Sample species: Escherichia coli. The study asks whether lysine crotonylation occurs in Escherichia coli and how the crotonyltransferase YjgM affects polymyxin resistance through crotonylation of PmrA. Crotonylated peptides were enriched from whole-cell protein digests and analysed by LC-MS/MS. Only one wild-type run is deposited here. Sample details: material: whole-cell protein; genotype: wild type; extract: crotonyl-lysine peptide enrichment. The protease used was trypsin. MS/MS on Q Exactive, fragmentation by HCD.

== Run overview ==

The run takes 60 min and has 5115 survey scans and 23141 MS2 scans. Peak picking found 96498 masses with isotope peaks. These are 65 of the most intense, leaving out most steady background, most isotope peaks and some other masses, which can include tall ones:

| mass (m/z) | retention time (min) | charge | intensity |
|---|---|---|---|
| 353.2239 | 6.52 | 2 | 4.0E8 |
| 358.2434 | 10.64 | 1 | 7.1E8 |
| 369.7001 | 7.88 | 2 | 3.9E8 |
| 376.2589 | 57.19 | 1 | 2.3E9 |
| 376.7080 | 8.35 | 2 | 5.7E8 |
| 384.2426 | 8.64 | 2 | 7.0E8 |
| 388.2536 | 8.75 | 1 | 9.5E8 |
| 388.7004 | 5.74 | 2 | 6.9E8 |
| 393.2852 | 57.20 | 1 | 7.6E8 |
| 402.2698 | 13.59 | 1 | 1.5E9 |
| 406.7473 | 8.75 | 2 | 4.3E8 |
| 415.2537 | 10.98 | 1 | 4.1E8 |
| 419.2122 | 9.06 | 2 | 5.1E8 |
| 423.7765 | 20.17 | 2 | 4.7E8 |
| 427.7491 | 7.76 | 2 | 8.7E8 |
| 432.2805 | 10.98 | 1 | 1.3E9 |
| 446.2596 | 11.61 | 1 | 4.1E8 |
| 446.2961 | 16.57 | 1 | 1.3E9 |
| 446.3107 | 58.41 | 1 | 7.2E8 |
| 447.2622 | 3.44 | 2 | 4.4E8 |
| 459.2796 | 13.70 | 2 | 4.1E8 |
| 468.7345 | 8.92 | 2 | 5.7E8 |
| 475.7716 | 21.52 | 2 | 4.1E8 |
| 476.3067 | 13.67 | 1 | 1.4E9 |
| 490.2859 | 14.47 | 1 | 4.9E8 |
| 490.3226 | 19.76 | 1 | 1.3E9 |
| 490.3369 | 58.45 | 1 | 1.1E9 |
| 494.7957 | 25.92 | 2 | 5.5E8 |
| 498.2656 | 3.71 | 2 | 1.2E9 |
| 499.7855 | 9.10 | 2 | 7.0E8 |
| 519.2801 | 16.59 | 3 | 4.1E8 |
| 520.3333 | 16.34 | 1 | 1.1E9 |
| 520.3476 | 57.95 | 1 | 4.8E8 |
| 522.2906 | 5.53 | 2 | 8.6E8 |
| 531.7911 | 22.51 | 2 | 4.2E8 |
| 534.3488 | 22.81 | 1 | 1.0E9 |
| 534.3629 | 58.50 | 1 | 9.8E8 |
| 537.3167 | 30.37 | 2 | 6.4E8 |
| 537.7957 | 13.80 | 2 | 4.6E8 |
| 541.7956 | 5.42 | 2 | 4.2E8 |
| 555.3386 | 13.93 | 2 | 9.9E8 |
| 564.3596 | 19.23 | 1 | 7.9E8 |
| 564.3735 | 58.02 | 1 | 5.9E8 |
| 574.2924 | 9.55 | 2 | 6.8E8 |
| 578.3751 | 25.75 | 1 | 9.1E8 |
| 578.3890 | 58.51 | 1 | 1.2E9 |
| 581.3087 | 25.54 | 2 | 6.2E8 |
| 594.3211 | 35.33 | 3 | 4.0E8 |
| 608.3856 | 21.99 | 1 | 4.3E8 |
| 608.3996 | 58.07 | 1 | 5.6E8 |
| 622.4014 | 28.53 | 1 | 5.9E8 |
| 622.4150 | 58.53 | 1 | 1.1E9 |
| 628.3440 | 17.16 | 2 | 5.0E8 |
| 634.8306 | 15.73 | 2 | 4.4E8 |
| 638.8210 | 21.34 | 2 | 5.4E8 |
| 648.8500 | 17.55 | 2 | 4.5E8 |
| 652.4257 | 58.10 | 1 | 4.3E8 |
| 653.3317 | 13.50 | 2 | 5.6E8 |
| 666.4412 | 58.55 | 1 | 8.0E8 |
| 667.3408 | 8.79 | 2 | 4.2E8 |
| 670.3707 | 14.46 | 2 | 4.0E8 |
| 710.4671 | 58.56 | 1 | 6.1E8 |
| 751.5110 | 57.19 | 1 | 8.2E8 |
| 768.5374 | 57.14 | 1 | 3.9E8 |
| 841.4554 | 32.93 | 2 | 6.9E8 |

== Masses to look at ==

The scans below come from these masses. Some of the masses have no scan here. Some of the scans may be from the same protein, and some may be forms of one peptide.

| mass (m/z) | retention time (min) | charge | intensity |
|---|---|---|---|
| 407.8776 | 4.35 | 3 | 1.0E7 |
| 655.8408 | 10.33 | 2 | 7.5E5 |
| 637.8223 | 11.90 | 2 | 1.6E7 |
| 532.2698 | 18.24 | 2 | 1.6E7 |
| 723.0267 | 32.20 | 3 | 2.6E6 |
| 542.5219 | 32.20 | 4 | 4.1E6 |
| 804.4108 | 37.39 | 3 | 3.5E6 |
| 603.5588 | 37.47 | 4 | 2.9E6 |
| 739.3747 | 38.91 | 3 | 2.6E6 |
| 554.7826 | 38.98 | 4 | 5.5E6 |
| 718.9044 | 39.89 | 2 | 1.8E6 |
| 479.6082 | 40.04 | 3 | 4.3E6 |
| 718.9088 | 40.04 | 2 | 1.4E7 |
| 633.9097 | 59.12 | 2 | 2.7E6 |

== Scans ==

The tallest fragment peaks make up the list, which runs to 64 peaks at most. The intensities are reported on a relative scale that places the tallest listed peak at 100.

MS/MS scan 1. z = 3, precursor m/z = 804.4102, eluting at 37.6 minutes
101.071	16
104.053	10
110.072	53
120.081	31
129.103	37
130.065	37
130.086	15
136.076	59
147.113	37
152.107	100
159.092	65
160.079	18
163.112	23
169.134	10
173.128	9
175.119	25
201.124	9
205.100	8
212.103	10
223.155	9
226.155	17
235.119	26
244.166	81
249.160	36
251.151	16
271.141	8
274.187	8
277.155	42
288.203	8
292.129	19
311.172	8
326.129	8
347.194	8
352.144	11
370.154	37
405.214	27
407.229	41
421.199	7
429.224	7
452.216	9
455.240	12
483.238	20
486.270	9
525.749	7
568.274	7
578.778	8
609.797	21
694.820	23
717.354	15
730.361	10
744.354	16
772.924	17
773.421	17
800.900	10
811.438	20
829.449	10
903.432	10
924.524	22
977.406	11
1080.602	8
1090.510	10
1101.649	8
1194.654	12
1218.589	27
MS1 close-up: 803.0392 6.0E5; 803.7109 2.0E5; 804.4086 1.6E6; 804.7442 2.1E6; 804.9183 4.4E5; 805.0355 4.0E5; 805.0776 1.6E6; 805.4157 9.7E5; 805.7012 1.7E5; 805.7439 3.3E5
Ions assigned: y1 +K = 147.11; y2 +P = 244.17; y3 +Y = 407.23; y6 +YQI = 811.44; y7 +I = 924.52; y9 +GV = 1080.60; y10 +N = 1194.65; b3 +MTH = 370.15; b4 +L = 483.24; b6 +PH = 717.35; b7 +W = 903.43; b7²⁺ = 452.22; b11²⁺ = 694.82; b12²⁺ +V = 744.35; b13²⁺ +I = 800.90; y1-H2O = 129.10; y1-NH3 = 130.09; y2-H2O = 226.16; b3-H2O = 352.14; a2 = 205.10; int(HL-CO) = 223.16; int(PH) = 235.12; int(IY-CO) = 249.16; int(HL) = 251.15; int(NGV) = 271.14; int(IY) = 277.16; int(YQ) = 292.13; int(IYQ) = 405.21; int(PHW) = 421.20; int(YQIY) = 568.27; imm(Q) = 101.07; imm(M) = 104.05; imm(H) = 110.07; imm(Y) = 136.08; imm(W) = 159.09
Sequence: MTHLPHWWQNGVIYQIYPK
Certainty: almost certain, 99%
From: Trehalose-6-phosphate hydrolase (treC, P28904)

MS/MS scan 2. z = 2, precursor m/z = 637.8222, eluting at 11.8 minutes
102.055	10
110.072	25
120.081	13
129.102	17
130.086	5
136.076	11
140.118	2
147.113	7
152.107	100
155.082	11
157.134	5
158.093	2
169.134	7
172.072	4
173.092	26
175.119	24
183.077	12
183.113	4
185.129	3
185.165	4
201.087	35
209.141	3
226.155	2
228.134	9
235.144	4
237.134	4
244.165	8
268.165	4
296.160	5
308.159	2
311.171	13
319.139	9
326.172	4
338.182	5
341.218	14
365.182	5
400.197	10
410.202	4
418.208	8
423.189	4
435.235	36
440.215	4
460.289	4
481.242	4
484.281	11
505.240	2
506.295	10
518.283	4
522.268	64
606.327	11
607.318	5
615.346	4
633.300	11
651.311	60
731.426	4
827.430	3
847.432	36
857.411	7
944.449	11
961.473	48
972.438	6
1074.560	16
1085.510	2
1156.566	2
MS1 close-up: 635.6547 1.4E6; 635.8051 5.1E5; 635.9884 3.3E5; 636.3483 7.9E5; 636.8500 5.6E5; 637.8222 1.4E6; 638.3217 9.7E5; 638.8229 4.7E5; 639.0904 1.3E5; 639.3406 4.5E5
Ions assigned: y1 +R = 175.12; y2 +Y = 338.18; y3 +P = 435.24; y4 +S = 522.27; y5 +E = 651.31; y6 +K[Crotonyl] = 847.43; y7 +N = 961.47; y7²⁺ = 481.24; y8 +L = 1074.56; b2 +EA = 201.09; y1-NH3 = 158.09; y3-NH3 = 418.21; y4-NH3 = 505.24; y5-H2O = 633.30; y7-NH3 = 944.45; b2-H2O = 183.08; b3-H2O = 296.16; b4-H2O = 410.20; b5-H2O = 606.33; a1 = 102.06; a2 = 173.09; int(AL-CO) = 157.13; int(AL) = 185.13; int(LN) = 228.13; int(K[Crotonyl]E-H2O) = 308.16; int(NK[Crotonyl]) = 311.17; int(K[Crotonyl]E) = 326.17; int(NK[Crotonyl]E) = 440.22; imm(Y) = 136.08
Sequence: EALNK[Crotonyl]ESPYR
Certainty: almost certain, 99%
From: Trehalose-6-phosphate hydrolase (treC, P28904)

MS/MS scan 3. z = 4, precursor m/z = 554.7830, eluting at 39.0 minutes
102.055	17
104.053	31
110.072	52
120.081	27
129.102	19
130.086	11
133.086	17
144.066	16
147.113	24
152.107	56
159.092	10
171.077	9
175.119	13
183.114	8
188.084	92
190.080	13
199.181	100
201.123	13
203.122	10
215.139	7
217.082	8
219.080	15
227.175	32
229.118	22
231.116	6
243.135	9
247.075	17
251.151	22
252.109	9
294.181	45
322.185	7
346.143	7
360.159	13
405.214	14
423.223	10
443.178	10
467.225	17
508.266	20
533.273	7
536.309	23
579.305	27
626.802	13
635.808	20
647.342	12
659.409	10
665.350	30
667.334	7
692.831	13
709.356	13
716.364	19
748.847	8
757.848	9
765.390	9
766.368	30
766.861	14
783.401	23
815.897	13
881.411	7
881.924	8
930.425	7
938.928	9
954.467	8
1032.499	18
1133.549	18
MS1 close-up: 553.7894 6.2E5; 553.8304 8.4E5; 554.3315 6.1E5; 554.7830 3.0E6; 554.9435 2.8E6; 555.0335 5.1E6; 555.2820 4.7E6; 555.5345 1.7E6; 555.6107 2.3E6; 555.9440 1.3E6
Ions assigned: y1 +R = 175.12; y2 +F = 322.19; y3 +W = 508.27; y4 +A = 579.31; y5 +H = 716.36; y8 +STQ = 1032.50; y9 +T = 1133.55; y10²⁺ +H = 635.81; y11²⁺ +N = 692.83; y12²⁺ +F = 766.37; y13²⁺ +V = 815.90; y14²⁺ +M = 881.41; y15²⁺ +D = 938.93; b2 +II = 227.18; y10-H2O²⁺ = 626.80; y12-NH3²⁺ = 757.85; y15-NH3²⁺ = 930.43; a2 = 199.18; int(LD-CO) = 201.12; int(MV-CO) = 203.12; int(DM-CO) = 219.08; int(LD) = 229.12; int(MV) = 231.12; int(DM) = 247.08; int(NH) = 252.11; int(DMV) = 346.14; int(LDM) = 360.16; imm(M) = 104.05; imm(H) = 110.07; imm(F) = 120.08; imm(W) = 159.09
Sequence: IILDMVFNHTSTQHAWFR
Certainty: almost certain, 99%
From: Trehalose-6-phosphate hydrolase (treC, P28904)

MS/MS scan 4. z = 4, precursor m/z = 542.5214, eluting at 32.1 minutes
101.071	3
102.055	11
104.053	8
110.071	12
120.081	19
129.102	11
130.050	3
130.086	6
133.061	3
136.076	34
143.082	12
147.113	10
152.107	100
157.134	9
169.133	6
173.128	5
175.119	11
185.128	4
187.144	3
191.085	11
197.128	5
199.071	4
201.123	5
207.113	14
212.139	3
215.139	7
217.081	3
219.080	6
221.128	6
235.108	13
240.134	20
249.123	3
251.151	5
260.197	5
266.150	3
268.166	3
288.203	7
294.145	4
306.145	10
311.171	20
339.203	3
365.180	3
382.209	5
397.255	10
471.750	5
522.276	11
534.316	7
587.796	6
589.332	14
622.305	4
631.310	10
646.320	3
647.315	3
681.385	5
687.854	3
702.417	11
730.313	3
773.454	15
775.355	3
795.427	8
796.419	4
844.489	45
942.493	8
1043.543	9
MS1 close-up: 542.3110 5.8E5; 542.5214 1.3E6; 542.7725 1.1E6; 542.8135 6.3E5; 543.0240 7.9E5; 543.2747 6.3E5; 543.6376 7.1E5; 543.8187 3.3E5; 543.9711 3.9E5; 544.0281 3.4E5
Ions assigned: y1 +K = 147.11; y2 +L = 260.20; y3 +H = 397.26; y4 +H = 534.32; y5 +F = 681.39; y6 +N = 795.43; y7 +F = 942.49; y7²⁺ = 471.75; y8 +T = 1043.54; y8²⁺ = 522.28; y9²⁺ +M = 587.80; y10²⁺ +S = 631.31; y11²⁺ +L = 687.85; b2 +YA = 235.11; b3 +A = 306.15; y1-H2O = 129.10; y1-NH3 = 130.09; y10-H2O²⁺ = 622.31; b7-H2O = 646.32; b8-H2O = 775.36; a2 = 207.11; imm(E) = 102.06; imm(M) = 104.05; imm(H) = 110.07; imm(F) = 120.08; imm(Y) = 136.08
Sequence: YAALTGSELSMTFNFHHLK
Certainty: almost certain, 99%
From: Trehalose-6-phosphate hydrolase (treC, P28904)

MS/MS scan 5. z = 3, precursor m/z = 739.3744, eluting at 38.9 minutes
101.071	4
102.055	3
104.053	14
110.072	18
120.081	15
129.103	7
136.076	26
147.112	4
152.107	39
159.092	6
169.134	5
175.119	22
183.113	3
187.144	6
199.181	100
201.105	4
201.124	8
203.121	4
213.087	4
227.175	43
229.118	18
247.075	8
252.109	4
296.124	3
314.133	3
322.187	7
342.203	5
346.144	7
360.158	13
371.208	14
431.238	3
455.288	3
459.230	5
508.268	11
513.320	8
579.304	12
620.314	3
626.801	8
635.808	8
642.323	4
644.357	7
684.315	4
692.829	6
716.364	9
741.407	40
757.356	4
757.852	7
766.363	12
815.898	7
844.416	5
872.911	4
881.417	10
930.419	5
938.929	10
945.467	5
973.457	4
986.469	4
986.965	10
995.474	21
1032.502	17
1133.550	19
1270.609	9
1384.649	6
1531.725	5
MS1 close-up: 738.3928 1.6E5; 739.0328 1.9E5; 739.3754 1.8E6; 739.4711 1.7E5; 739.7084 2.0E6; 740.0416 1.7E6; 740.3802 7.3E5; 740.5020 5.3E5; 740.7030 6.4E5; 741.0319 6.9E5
The same neutral mass as scan 3, in a different charge state and at about the same time. Shared peaks include scan 3's y8, y9, y10²⁺, y11²⁺, y12²⁺, y13²⁺, y14²⁺ and y15²⁺.
Ions assigned: y1 +R = 175.12; y2 +F = 322.19; y3 +W = 508.27; y4 +A = 579.30; y5 +H = 716.36; y6 +Q = 844.42; y7 +T = 945.47; y8 +S = 1032.50; y9 +T = 1133.55; y10 +H = 1270.61; y10²⁺ = 635.81; y11 +N = 1384.65; y11²⁺ = 692.83; y12 +F = 1531.73; y12²⁺ = 766.36; y13²⁺ +V = 815.90; y14²⁺ +M = 881.42; y15²⁺ +D = 938.93; y16²⁺ +L = 995.47; b2 +II = 227.18; b4 +LD = 455.29; y10-H2O²⁺ = 626.80; y11-NH3²⁺ = 684.32; y12-H2O²⁺ = 757.36; y12-NH3²⁺ = 757.85; y14-NH3²⁺ = 872.91; y15-NH3²⁺ = 930.42; y16-H2O²⁺ = 986.47; y16-NH3²⁺ = 986.97; a2 = 199.18; int(LD-CO) = 201.12; int(LD) = 229.12; int(DM) = 247.08; int(NH) = 252.11; int(ILD) = 342.20; int(DMV) = 346.14; int(LDM) = 360.16; int(LDMV) = 459.23; imm(Q) = 101.07; imm(M) = 104.05; imm(H) = 110.07; imm(F) = 120.08; imm(W) = 159.09
Sequence: IILDMVFNHTSTQHAWFR
Certainty: almost certain, 99%
From: Trehalose-6-phosphate hydrolase (treC, P28904)

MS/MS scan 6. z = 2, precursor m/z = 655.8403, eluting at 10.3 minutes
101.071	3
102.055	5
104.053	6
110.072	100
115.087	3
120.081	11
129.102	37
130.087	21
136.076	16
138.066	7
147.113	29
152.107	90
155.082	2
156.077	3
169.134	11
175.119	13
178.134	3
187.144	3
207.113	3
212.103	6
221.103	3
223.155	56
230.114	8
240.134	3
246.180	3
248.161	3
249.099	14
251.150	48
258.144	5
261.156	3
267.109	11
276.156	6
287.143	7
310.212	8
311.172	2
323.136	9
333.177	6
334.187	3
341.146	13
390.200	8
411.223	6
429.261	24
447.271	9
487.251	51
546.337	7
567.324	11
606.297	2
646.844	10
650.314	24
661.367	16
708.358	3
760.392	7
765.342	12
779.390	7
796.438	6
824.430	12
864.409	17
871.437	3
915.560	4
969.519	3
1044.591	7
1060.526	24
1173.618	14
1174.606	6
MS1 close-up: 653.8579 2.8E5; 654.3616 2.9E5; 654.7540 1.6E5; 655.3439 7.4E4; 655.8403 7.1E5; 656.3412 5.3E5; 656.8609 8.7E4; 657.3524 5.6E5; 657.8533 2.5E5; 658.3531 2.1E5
Ions assigned: y1 +K = 147.11; y2 +E = 276.16; y3 +G = 333.18; y4 +G = 390.20; y5 +P = 487.25; y6 +Y = 650.31; y7 +D = 765.34; y8 +V = 864.41; y9 +K[Crotonyl] = 1060.53; y10 +L = 1173.62; b2 +HL = 251.15; b3 +K[Crotonyl] = 447.27; b4 +V = 546.34; b5 +D = 661.37; b6 +Y = 824.43; y1-H2O = 129.10; y1-NH3 = 130.09; y2-H2O = 258.14; b3-H2O = 429.26; a2 = 223.16; a6 = 796.44; int(PG) = 155.08; int(PGG) = 212.10; int(LK[Crotonyl]) = 310.21; int(PGGE) = 341.15; int(K[Crotonyl]VD) = 411.22; imm(E) = 102.06; imm(H) = 110.07; imm(Y) = 136.08
Sequence: HLK[Crotonyl]VDYPGGEK
Certainty: highly likely, 90%
From: Trehalose-6-phosphate hydrolase (treC, P28904)

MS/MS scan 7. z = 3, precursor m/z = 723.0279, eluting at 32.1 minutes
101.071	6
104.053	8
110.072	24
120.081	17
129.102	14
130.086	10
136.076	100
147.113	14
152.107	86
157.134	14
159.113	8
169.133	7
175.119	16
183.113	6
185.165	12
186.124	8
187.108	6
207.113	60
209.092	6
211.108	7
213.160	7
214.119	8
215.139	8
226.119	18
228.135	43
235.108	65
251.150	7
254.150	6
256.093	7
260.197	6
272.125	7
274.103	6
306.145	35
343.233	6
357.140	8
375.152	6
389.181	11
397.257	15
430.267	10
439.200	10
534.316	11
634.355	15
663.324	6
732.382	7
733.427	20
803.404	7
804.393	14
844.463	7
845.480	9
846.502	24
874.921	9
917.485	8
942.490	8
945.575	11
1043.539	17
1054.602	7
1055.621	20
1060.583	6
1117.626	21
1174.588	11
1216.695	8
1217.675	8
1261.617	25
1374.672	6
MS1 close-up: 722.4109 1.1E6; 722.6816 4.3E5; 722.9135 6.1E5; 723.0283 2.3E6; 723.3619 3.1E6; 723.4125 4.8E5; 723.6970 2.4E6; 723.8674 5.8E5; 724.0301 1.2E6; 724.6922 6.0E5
The same neutral mass as scan 4, at another charge and at about the same time. The peaks in common include scan 4's b2, b3, y1, y2, y3, y4, y7 and y8.
Ions assigned: y1 +K = 147.11; y2 +L = 260.20; y3 +H = 397.26; y4 +H = 534.32; y7 +FNF = 942.49; y8 +T = 1043.54; y9 +M = 1174.59; y10 +S = 1261.62; y15²⁺ = 874.92; b2 +YA = 235.11; b3 +A = 306.15; y1-H2O = 129.10; y1-NH3 = 130.09; a2 = 207.11; int(LT) = 215.14; int(HL) = 251.15; int(GSE-H2O) = 256.09; int(GSE) = 274.10; int(TGSE) = 375.15; imm(M) = 104.05; imm(H) = 110.07; imm(F) = 120.08; imm(Y) = 136.08
Sequence: YAALTGSELSMTFNFHHLK
Certainty: almost certain, 99%
From: Trehalose-6-phosphate hydrolase (treC, P28904)

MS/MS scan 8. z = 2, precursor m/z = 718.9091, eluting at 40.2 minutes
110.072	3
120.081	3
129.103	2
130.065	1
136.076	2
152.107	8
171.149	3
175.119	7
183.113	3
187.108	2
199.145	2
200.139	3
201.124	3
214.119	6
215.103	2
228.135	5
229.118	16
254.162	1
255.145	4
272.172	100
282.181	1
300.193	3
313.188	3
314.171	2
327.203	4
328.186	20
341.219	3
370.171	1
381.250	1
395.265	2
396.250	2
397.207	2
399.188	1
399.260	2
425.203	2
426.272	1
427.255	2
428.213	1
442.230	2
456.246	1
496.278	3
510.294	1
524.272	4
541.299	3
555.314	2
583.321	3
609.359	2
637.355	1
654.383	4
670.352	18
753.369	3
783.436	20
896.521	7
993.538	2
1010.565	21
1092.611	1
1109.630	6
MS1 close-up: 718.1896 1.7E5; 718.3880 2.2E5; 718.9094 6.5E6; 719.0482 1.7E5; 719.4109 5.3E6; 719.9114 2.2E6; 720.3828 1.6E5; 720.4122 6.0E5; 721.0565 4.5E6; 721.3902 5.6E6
Ions assigned: y1 +R = 175.12; y2 +P = 272.17; y4 +K[Crotonyl]D = 583.32; y5 +S = 670.35; y6 +I = 783.44; y7 +L = 896.52; y8 +N = 1010.57; y9 +V = 1109.63; y9²⁺ = 555.31; b2 +LD = 229.12; b3 +V = 328.19; b4 +V = 427.26; b5 +N = 541.30; b6 +L = 654.38; y2-H2O = 254.16; y2-NH3 = 255.15; y3-NH3 = 370.17; y8-NH3 = 993.54; y9-NH3 = 1092.61; b5-NH3 = 524.27; b6-NH3 = 637.36; a2 = 201.12; a3 = 300.19; a4 = 399.26; int(VV-CO) = 171.15; int(DV-CO) = 187.11; int(VV) = 199.15; int(NL-CO) = 200.14; int(VN) = 214.12; int(DV) = 215.10; int(NL) = 228.14; int(VVN) = 313.19; int(DVV) = 314.17; int(VNL) = 327.20; int(NLI) = 341.22; int(SK[Crotonyl]D) = 399.19; int(VVNL) = 426.27; int(DVVN) = 428.21
Sequence: LDVVNLISK[Crotonyl]DPR
Certainty: almost certain, 99%
From: Trehalose-6-phosphate hydrolase (treC, P28904)

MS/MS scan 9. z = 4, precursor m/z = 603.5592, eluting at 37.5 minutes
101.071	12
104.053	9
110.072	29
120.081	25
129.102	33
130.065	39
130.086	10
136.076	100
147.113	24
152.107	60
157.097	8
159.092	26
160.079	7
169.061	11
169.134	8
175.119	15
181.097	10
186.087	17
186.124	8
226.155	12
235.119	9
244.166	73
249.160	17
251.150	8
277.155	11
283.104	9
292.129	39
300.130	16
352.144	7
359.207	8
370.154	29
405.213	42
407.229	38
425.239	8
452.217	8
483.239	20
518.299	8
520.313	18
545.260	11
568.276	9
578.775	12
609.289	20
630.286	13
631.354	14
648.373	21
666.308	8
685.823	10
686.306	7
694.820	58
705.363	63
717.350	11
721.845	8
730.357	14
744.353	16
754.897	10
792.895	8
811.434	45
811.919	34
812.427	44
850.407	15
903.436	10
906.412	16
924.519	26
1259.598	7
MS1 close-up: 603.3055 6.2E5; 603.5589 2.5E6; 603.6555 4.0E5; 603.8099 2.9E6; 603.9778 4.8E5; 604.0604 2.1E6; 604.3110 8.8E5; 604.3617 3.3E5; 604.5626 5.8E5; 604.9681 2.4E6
The same neutral mass as scan 1, at another charge and at about the same time. Recurring here: scan 1's b7²⁺, b11²⁺, b12²⁺, y1, y2, y3, y6 and y7.
Ions assigned: y1 +K = 147.11; y2 +P = 244.17; y3 +Y = 407.23; y4 +I = 520.31; y5 +Q = 648.37; y6 +Y = 811.43; y7 +I = 924.52; y12²⁺ = 754.90; b3 +MTH = 370.15; b4 +L = 483.24; b6 +PH = 717.35; b7 +W = 903.44; b7²⁺ = 452.22; b8²⁺ +W = 545.26; b9²⁺ +Q = 609.29; b10²⁺ +N = 666.31; b11²⁺ +G = 694.82; b12²⁺ +V = 744.35; y1-H2O = 129.10; y1-NH3 = 130.09; y2-H2O = 226.16; b3-H2O = 352.14; b11-NH3²⁺ = 686.31; int(GV) = 157.10; int(PH) = 235.12; int(IY-CO) = 249.16; int(HL) = 251.15; int(IY) = 277.16; int(YQ) = 292.13; int(QNG) = 300.13; int(IYQ) = 405.21; int(IYQI) = 518.30; int(YQIY) = 568.28; imm(Q) = 101.07; imm(M) = 104.05; imm(H) = 110.07; imm(Y) = 136.08; imm(W) = 159.09
Sequence: MTHLPHWWQNGVIYQIYPK
Certainty: almost certain, 99%
From: Trehalose-6-phosphate hydrolase (treC, P28904)

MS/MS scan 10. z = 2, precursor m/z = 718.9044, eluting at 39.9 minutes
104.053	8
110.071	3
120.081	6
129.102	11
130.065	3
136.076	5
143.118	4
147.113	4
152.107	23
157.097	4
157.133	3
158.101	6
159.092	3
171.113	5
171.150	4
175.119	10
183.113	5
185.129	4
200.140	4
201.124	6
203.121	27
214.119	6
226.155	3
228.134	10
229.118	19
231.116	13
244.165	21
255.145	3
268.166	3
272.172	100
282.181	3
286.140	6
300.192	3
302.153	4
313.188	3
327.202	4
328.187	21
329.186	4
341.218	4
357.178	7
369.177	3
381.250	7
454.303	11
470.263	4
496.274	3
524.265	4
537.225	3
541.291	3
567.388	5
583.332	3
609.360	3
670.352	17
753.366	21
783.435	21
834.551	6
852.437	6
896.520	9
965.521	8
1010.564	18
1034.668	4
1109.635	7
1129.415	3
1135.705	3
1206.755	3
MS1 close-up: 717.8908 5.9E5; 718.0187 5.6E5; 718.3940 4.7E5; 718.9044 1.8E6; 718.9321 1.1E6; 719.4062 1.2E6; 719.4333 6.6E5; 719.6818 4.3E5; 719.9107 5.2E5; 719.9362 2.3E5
Same precursor as scan 8 and at about the same time. Shared peaks include that scan's b3, y1, y2, y5, y6, y7, y8 and y9.
Ions assigned: y1 +R = 175.12; y2 +P = 272.17; y5 +SK[Crotonyl]D = 670.35; y6 +I = 783.44; y7 +L = 896.52; y8 +N = 1010.56; y9 +V = 1109.64; b2 +LD = 229.12; b3 +V = 328.19; b10²⁺ = 583.33; y2-NH3 = 255.15; a2 = 201.12; a3 = 300.19; int(NL-CO) = 200.14; int(VN) = 214.12; int(NL) = 228.13; int(VVN) = 313.19; int(VNL) = 327.20; int(NLI) = 341.22
Sequence: LDVVNLISK[Crotonyl]DPR
Certainty: highly likely, 90%
From: Trehalose-6-phosphate hydrolase (treC, P28904)

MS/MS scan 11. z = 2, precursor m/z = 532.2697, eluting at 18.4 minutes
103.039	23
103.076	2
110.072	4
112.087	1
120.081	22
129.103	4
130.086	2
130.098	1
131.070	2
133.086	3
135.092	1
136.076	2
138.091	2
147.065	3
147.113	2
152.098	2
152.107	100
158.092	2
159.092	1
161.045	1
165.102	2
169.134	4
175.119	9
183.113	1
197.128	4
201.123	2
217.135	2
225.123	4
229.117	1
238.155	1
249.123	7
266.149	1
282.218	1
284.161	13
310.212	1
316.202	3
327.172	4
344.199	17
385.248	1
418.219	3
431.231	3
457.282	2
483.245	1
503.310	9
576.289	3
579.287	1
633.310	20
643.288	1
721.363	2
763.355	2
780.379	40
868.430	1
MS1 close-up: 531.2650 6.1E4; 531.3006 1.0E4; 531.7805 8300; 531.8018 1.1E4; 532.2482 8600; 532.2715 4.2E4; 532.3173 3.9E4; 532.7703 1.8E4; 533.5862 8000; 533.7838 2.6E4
Ions assigned: y1 +R = 175.12; y5 = 576.29; y6 +G = 633.31; y7 +F = 780.38; b2 +SK[Crotonyl] = 284.16; b3 +F = 431.23; y1-NH3 = 158.09; y7-NH3 = 763.36; b2-H2O = 266.15; imm(R-NH3) = 112.09; imm(F) = 120.08; imm(W) = 159.09
Sequence: SK[Crotonyl]FGGSAWR
Certainty: almost certain, 99%
From: Trehalose-6-phosphate hydrolase (treC, P28904)

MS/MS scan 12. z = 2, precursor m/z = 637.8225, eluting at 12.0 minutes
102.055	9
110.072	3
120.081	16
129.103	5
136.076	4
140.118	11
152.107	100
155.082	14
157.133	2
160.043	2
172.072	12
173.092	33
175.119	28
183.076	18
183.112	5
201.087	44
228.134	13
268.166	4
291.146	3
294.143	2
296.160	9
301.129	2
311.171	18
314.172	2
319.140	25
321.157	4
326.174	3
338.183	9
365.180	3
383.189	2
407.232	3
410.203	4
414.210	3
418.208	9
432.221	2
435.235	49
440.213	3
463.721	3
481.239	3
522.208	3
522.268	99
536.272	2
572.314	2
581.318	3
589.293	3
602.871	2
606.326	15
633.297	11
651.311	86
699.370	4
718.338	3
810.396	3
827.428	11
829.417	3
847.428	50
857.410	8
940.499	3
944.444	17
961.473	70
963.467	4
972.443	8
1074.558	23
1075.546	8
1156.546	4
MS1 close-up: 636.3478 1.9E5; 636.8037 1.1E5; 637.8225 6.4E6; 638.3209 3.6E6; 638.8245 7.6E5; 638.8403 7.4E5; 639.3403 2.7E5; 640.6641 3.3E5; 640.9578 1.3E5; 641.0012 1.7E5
Same precursor as scan 2 and at about the same time. The peaks in common include that scan's y2, y3, y4, y5, y6, y7, y7²⁺ and y8.
Ions assigned: y1 +R = 175.12; y2 +Y = 338.18; y3 +P = 435.24; y4 +S = 522.27; y5 +E = 651.31; y6 +K[Crotonyl] = 847.43; y7 +N = 961.47; y7²⁺ = 481.24; y8 +L = 1074.56; b2 +EA = 201.09; b3 +L = 314.17; y2-NH3 = 321.16; y3-NH3 = 418.21; y5-H2O = 633.30; y6-H2O = 829.42; y7-NH3 = 944.44; b2-H2O = 183.08; b3-H2O = 296.16; b4-H2O = 410.20; b5-H2O = 606.33; a1 = 102.06; a2 = 173.09; int(LN) = 228.13; int(NK[Crotonyl]) = 311.17; int(K[Crotonyl]E) = 326.17; int(NK[Crotonyl]E) = 440.21; imm(Y) = 136.08
Sequence: EALNK[Crotonyl]ESPYR
Certainty: almost certain, 99%
From: Trehalose-6-phosphate hydrolase (treC, P28904)

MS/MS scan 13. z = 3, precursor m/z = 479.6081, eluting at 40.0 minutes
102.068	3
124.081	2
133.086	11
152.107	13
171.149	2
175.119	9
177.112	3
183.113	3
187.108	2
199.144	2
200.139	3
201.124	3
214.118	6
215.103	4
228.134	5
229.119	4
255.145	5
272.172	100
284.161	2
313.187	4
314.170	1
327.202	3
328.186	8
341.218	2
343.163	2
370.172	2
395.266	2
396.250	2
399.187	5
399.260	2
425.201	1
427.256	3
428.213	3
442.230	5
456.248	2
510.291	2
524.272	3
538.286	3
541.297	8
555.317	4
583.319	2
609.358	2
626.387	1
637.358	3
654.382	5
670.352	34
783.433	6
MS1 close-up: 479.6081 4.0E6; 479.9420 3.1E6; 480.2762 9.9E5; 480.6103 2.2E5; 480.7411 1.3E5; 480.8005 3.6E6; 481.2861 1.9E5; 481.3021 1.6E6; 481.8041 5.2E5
The same neutral mass as scan 8, at another charge and at about the same time. The peaks in common include scan 8's b5, b6, y1, y2, y4, y5, y6 and y9²⁺.
Ions assigned: y1 +R = 175.12; y2 +P = 272.17; y4 +K[Crotonyl]D = 583.32; y5 +S = 670.35; y6 +I = 783.43; y9²⁺ +VNL = 555.32; b2 +LD = 229.12; b3 +V = 328.19; b4 +V = 427.26; b5 +N = 541.30; b6 +L = 654.38; y2-NH3 = 255.15; y3-NH3 = 370.17; b5-NH3 = 524.27; b6-NH3 = 637.36; a2 = 201.12; a4 = 399.26; a6 = 626.39; int(VV-CO) = 171.15; int(DV-CO) = 187.11; int(VV) = 199.14; int(NL-CO) = 200.14; int(VN) = 214.12; int(DV) = 215.10; int(NL) = 228.13; int(SK[Crotonyl]) = 284.16; int(VVN) = 313.19; int(DVV) = 314.17; int(VNL) = 327.20; int(NLI) = 341.22; int(SK[Crotonyl]D) = 399.19; int(DVVN) = 428.21
Sequence: LDVVNLISK[Crotonyl]DPR
Certainty: almost certain, 99%
From: Trehalose-6-phosphate hydrolase (treC, P28904)

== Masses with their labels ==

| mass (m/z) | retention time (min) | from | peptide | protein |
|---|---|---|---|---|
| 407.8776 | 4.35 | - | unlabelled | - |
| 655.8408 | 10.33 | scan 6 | HLK[Crotonyl]VDYPGGEK | treC |
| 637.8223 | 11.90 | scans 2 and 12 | EALNK[Crotonyl]ESPYR | treC |
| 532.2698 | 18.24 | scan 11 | SK[Crotonyl]FGGSAWR | treC |
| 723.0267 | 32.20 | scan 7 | YAALTGSELSMTFNFHHLK | treC |
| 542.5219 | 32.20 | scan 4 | YAALTGSELSMTFNFHHLK | treC |
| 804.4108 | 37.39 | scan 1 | MTHLPHWWQNGVIYQIYPK | treC |
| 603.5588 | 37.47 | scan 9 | MTHLPHWWQNGVIYQIYPK | treC |
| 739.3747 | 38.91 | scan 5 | IILDMVFNHTSTQHAWFR | treC |
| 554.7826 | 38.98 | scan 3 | IILDMVFNHTSTQHAWFR | treC |
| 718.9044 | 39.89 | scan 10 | LDVVNLISK[Crotonyl]DPR | treC |
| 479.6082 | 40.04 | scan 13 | LDVVNLISK[Crotonyl]DPR | treC |
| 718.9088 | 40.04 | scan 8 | LDVVNLISK[Crotonyl]DPR | treC |
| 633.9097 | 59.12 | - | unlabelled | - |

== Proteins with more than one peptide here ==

- Scans 1, 2, 3, 4, 5, 6, 7, 8, 9, 10, 11, 12 and 13: 7 peptides of Trehalose-6-phosphate hydrolase (treC, P28904). These scans cover residues 1-19, 97-124, 143-151, 199-210 and 263-289 of its 551 residues.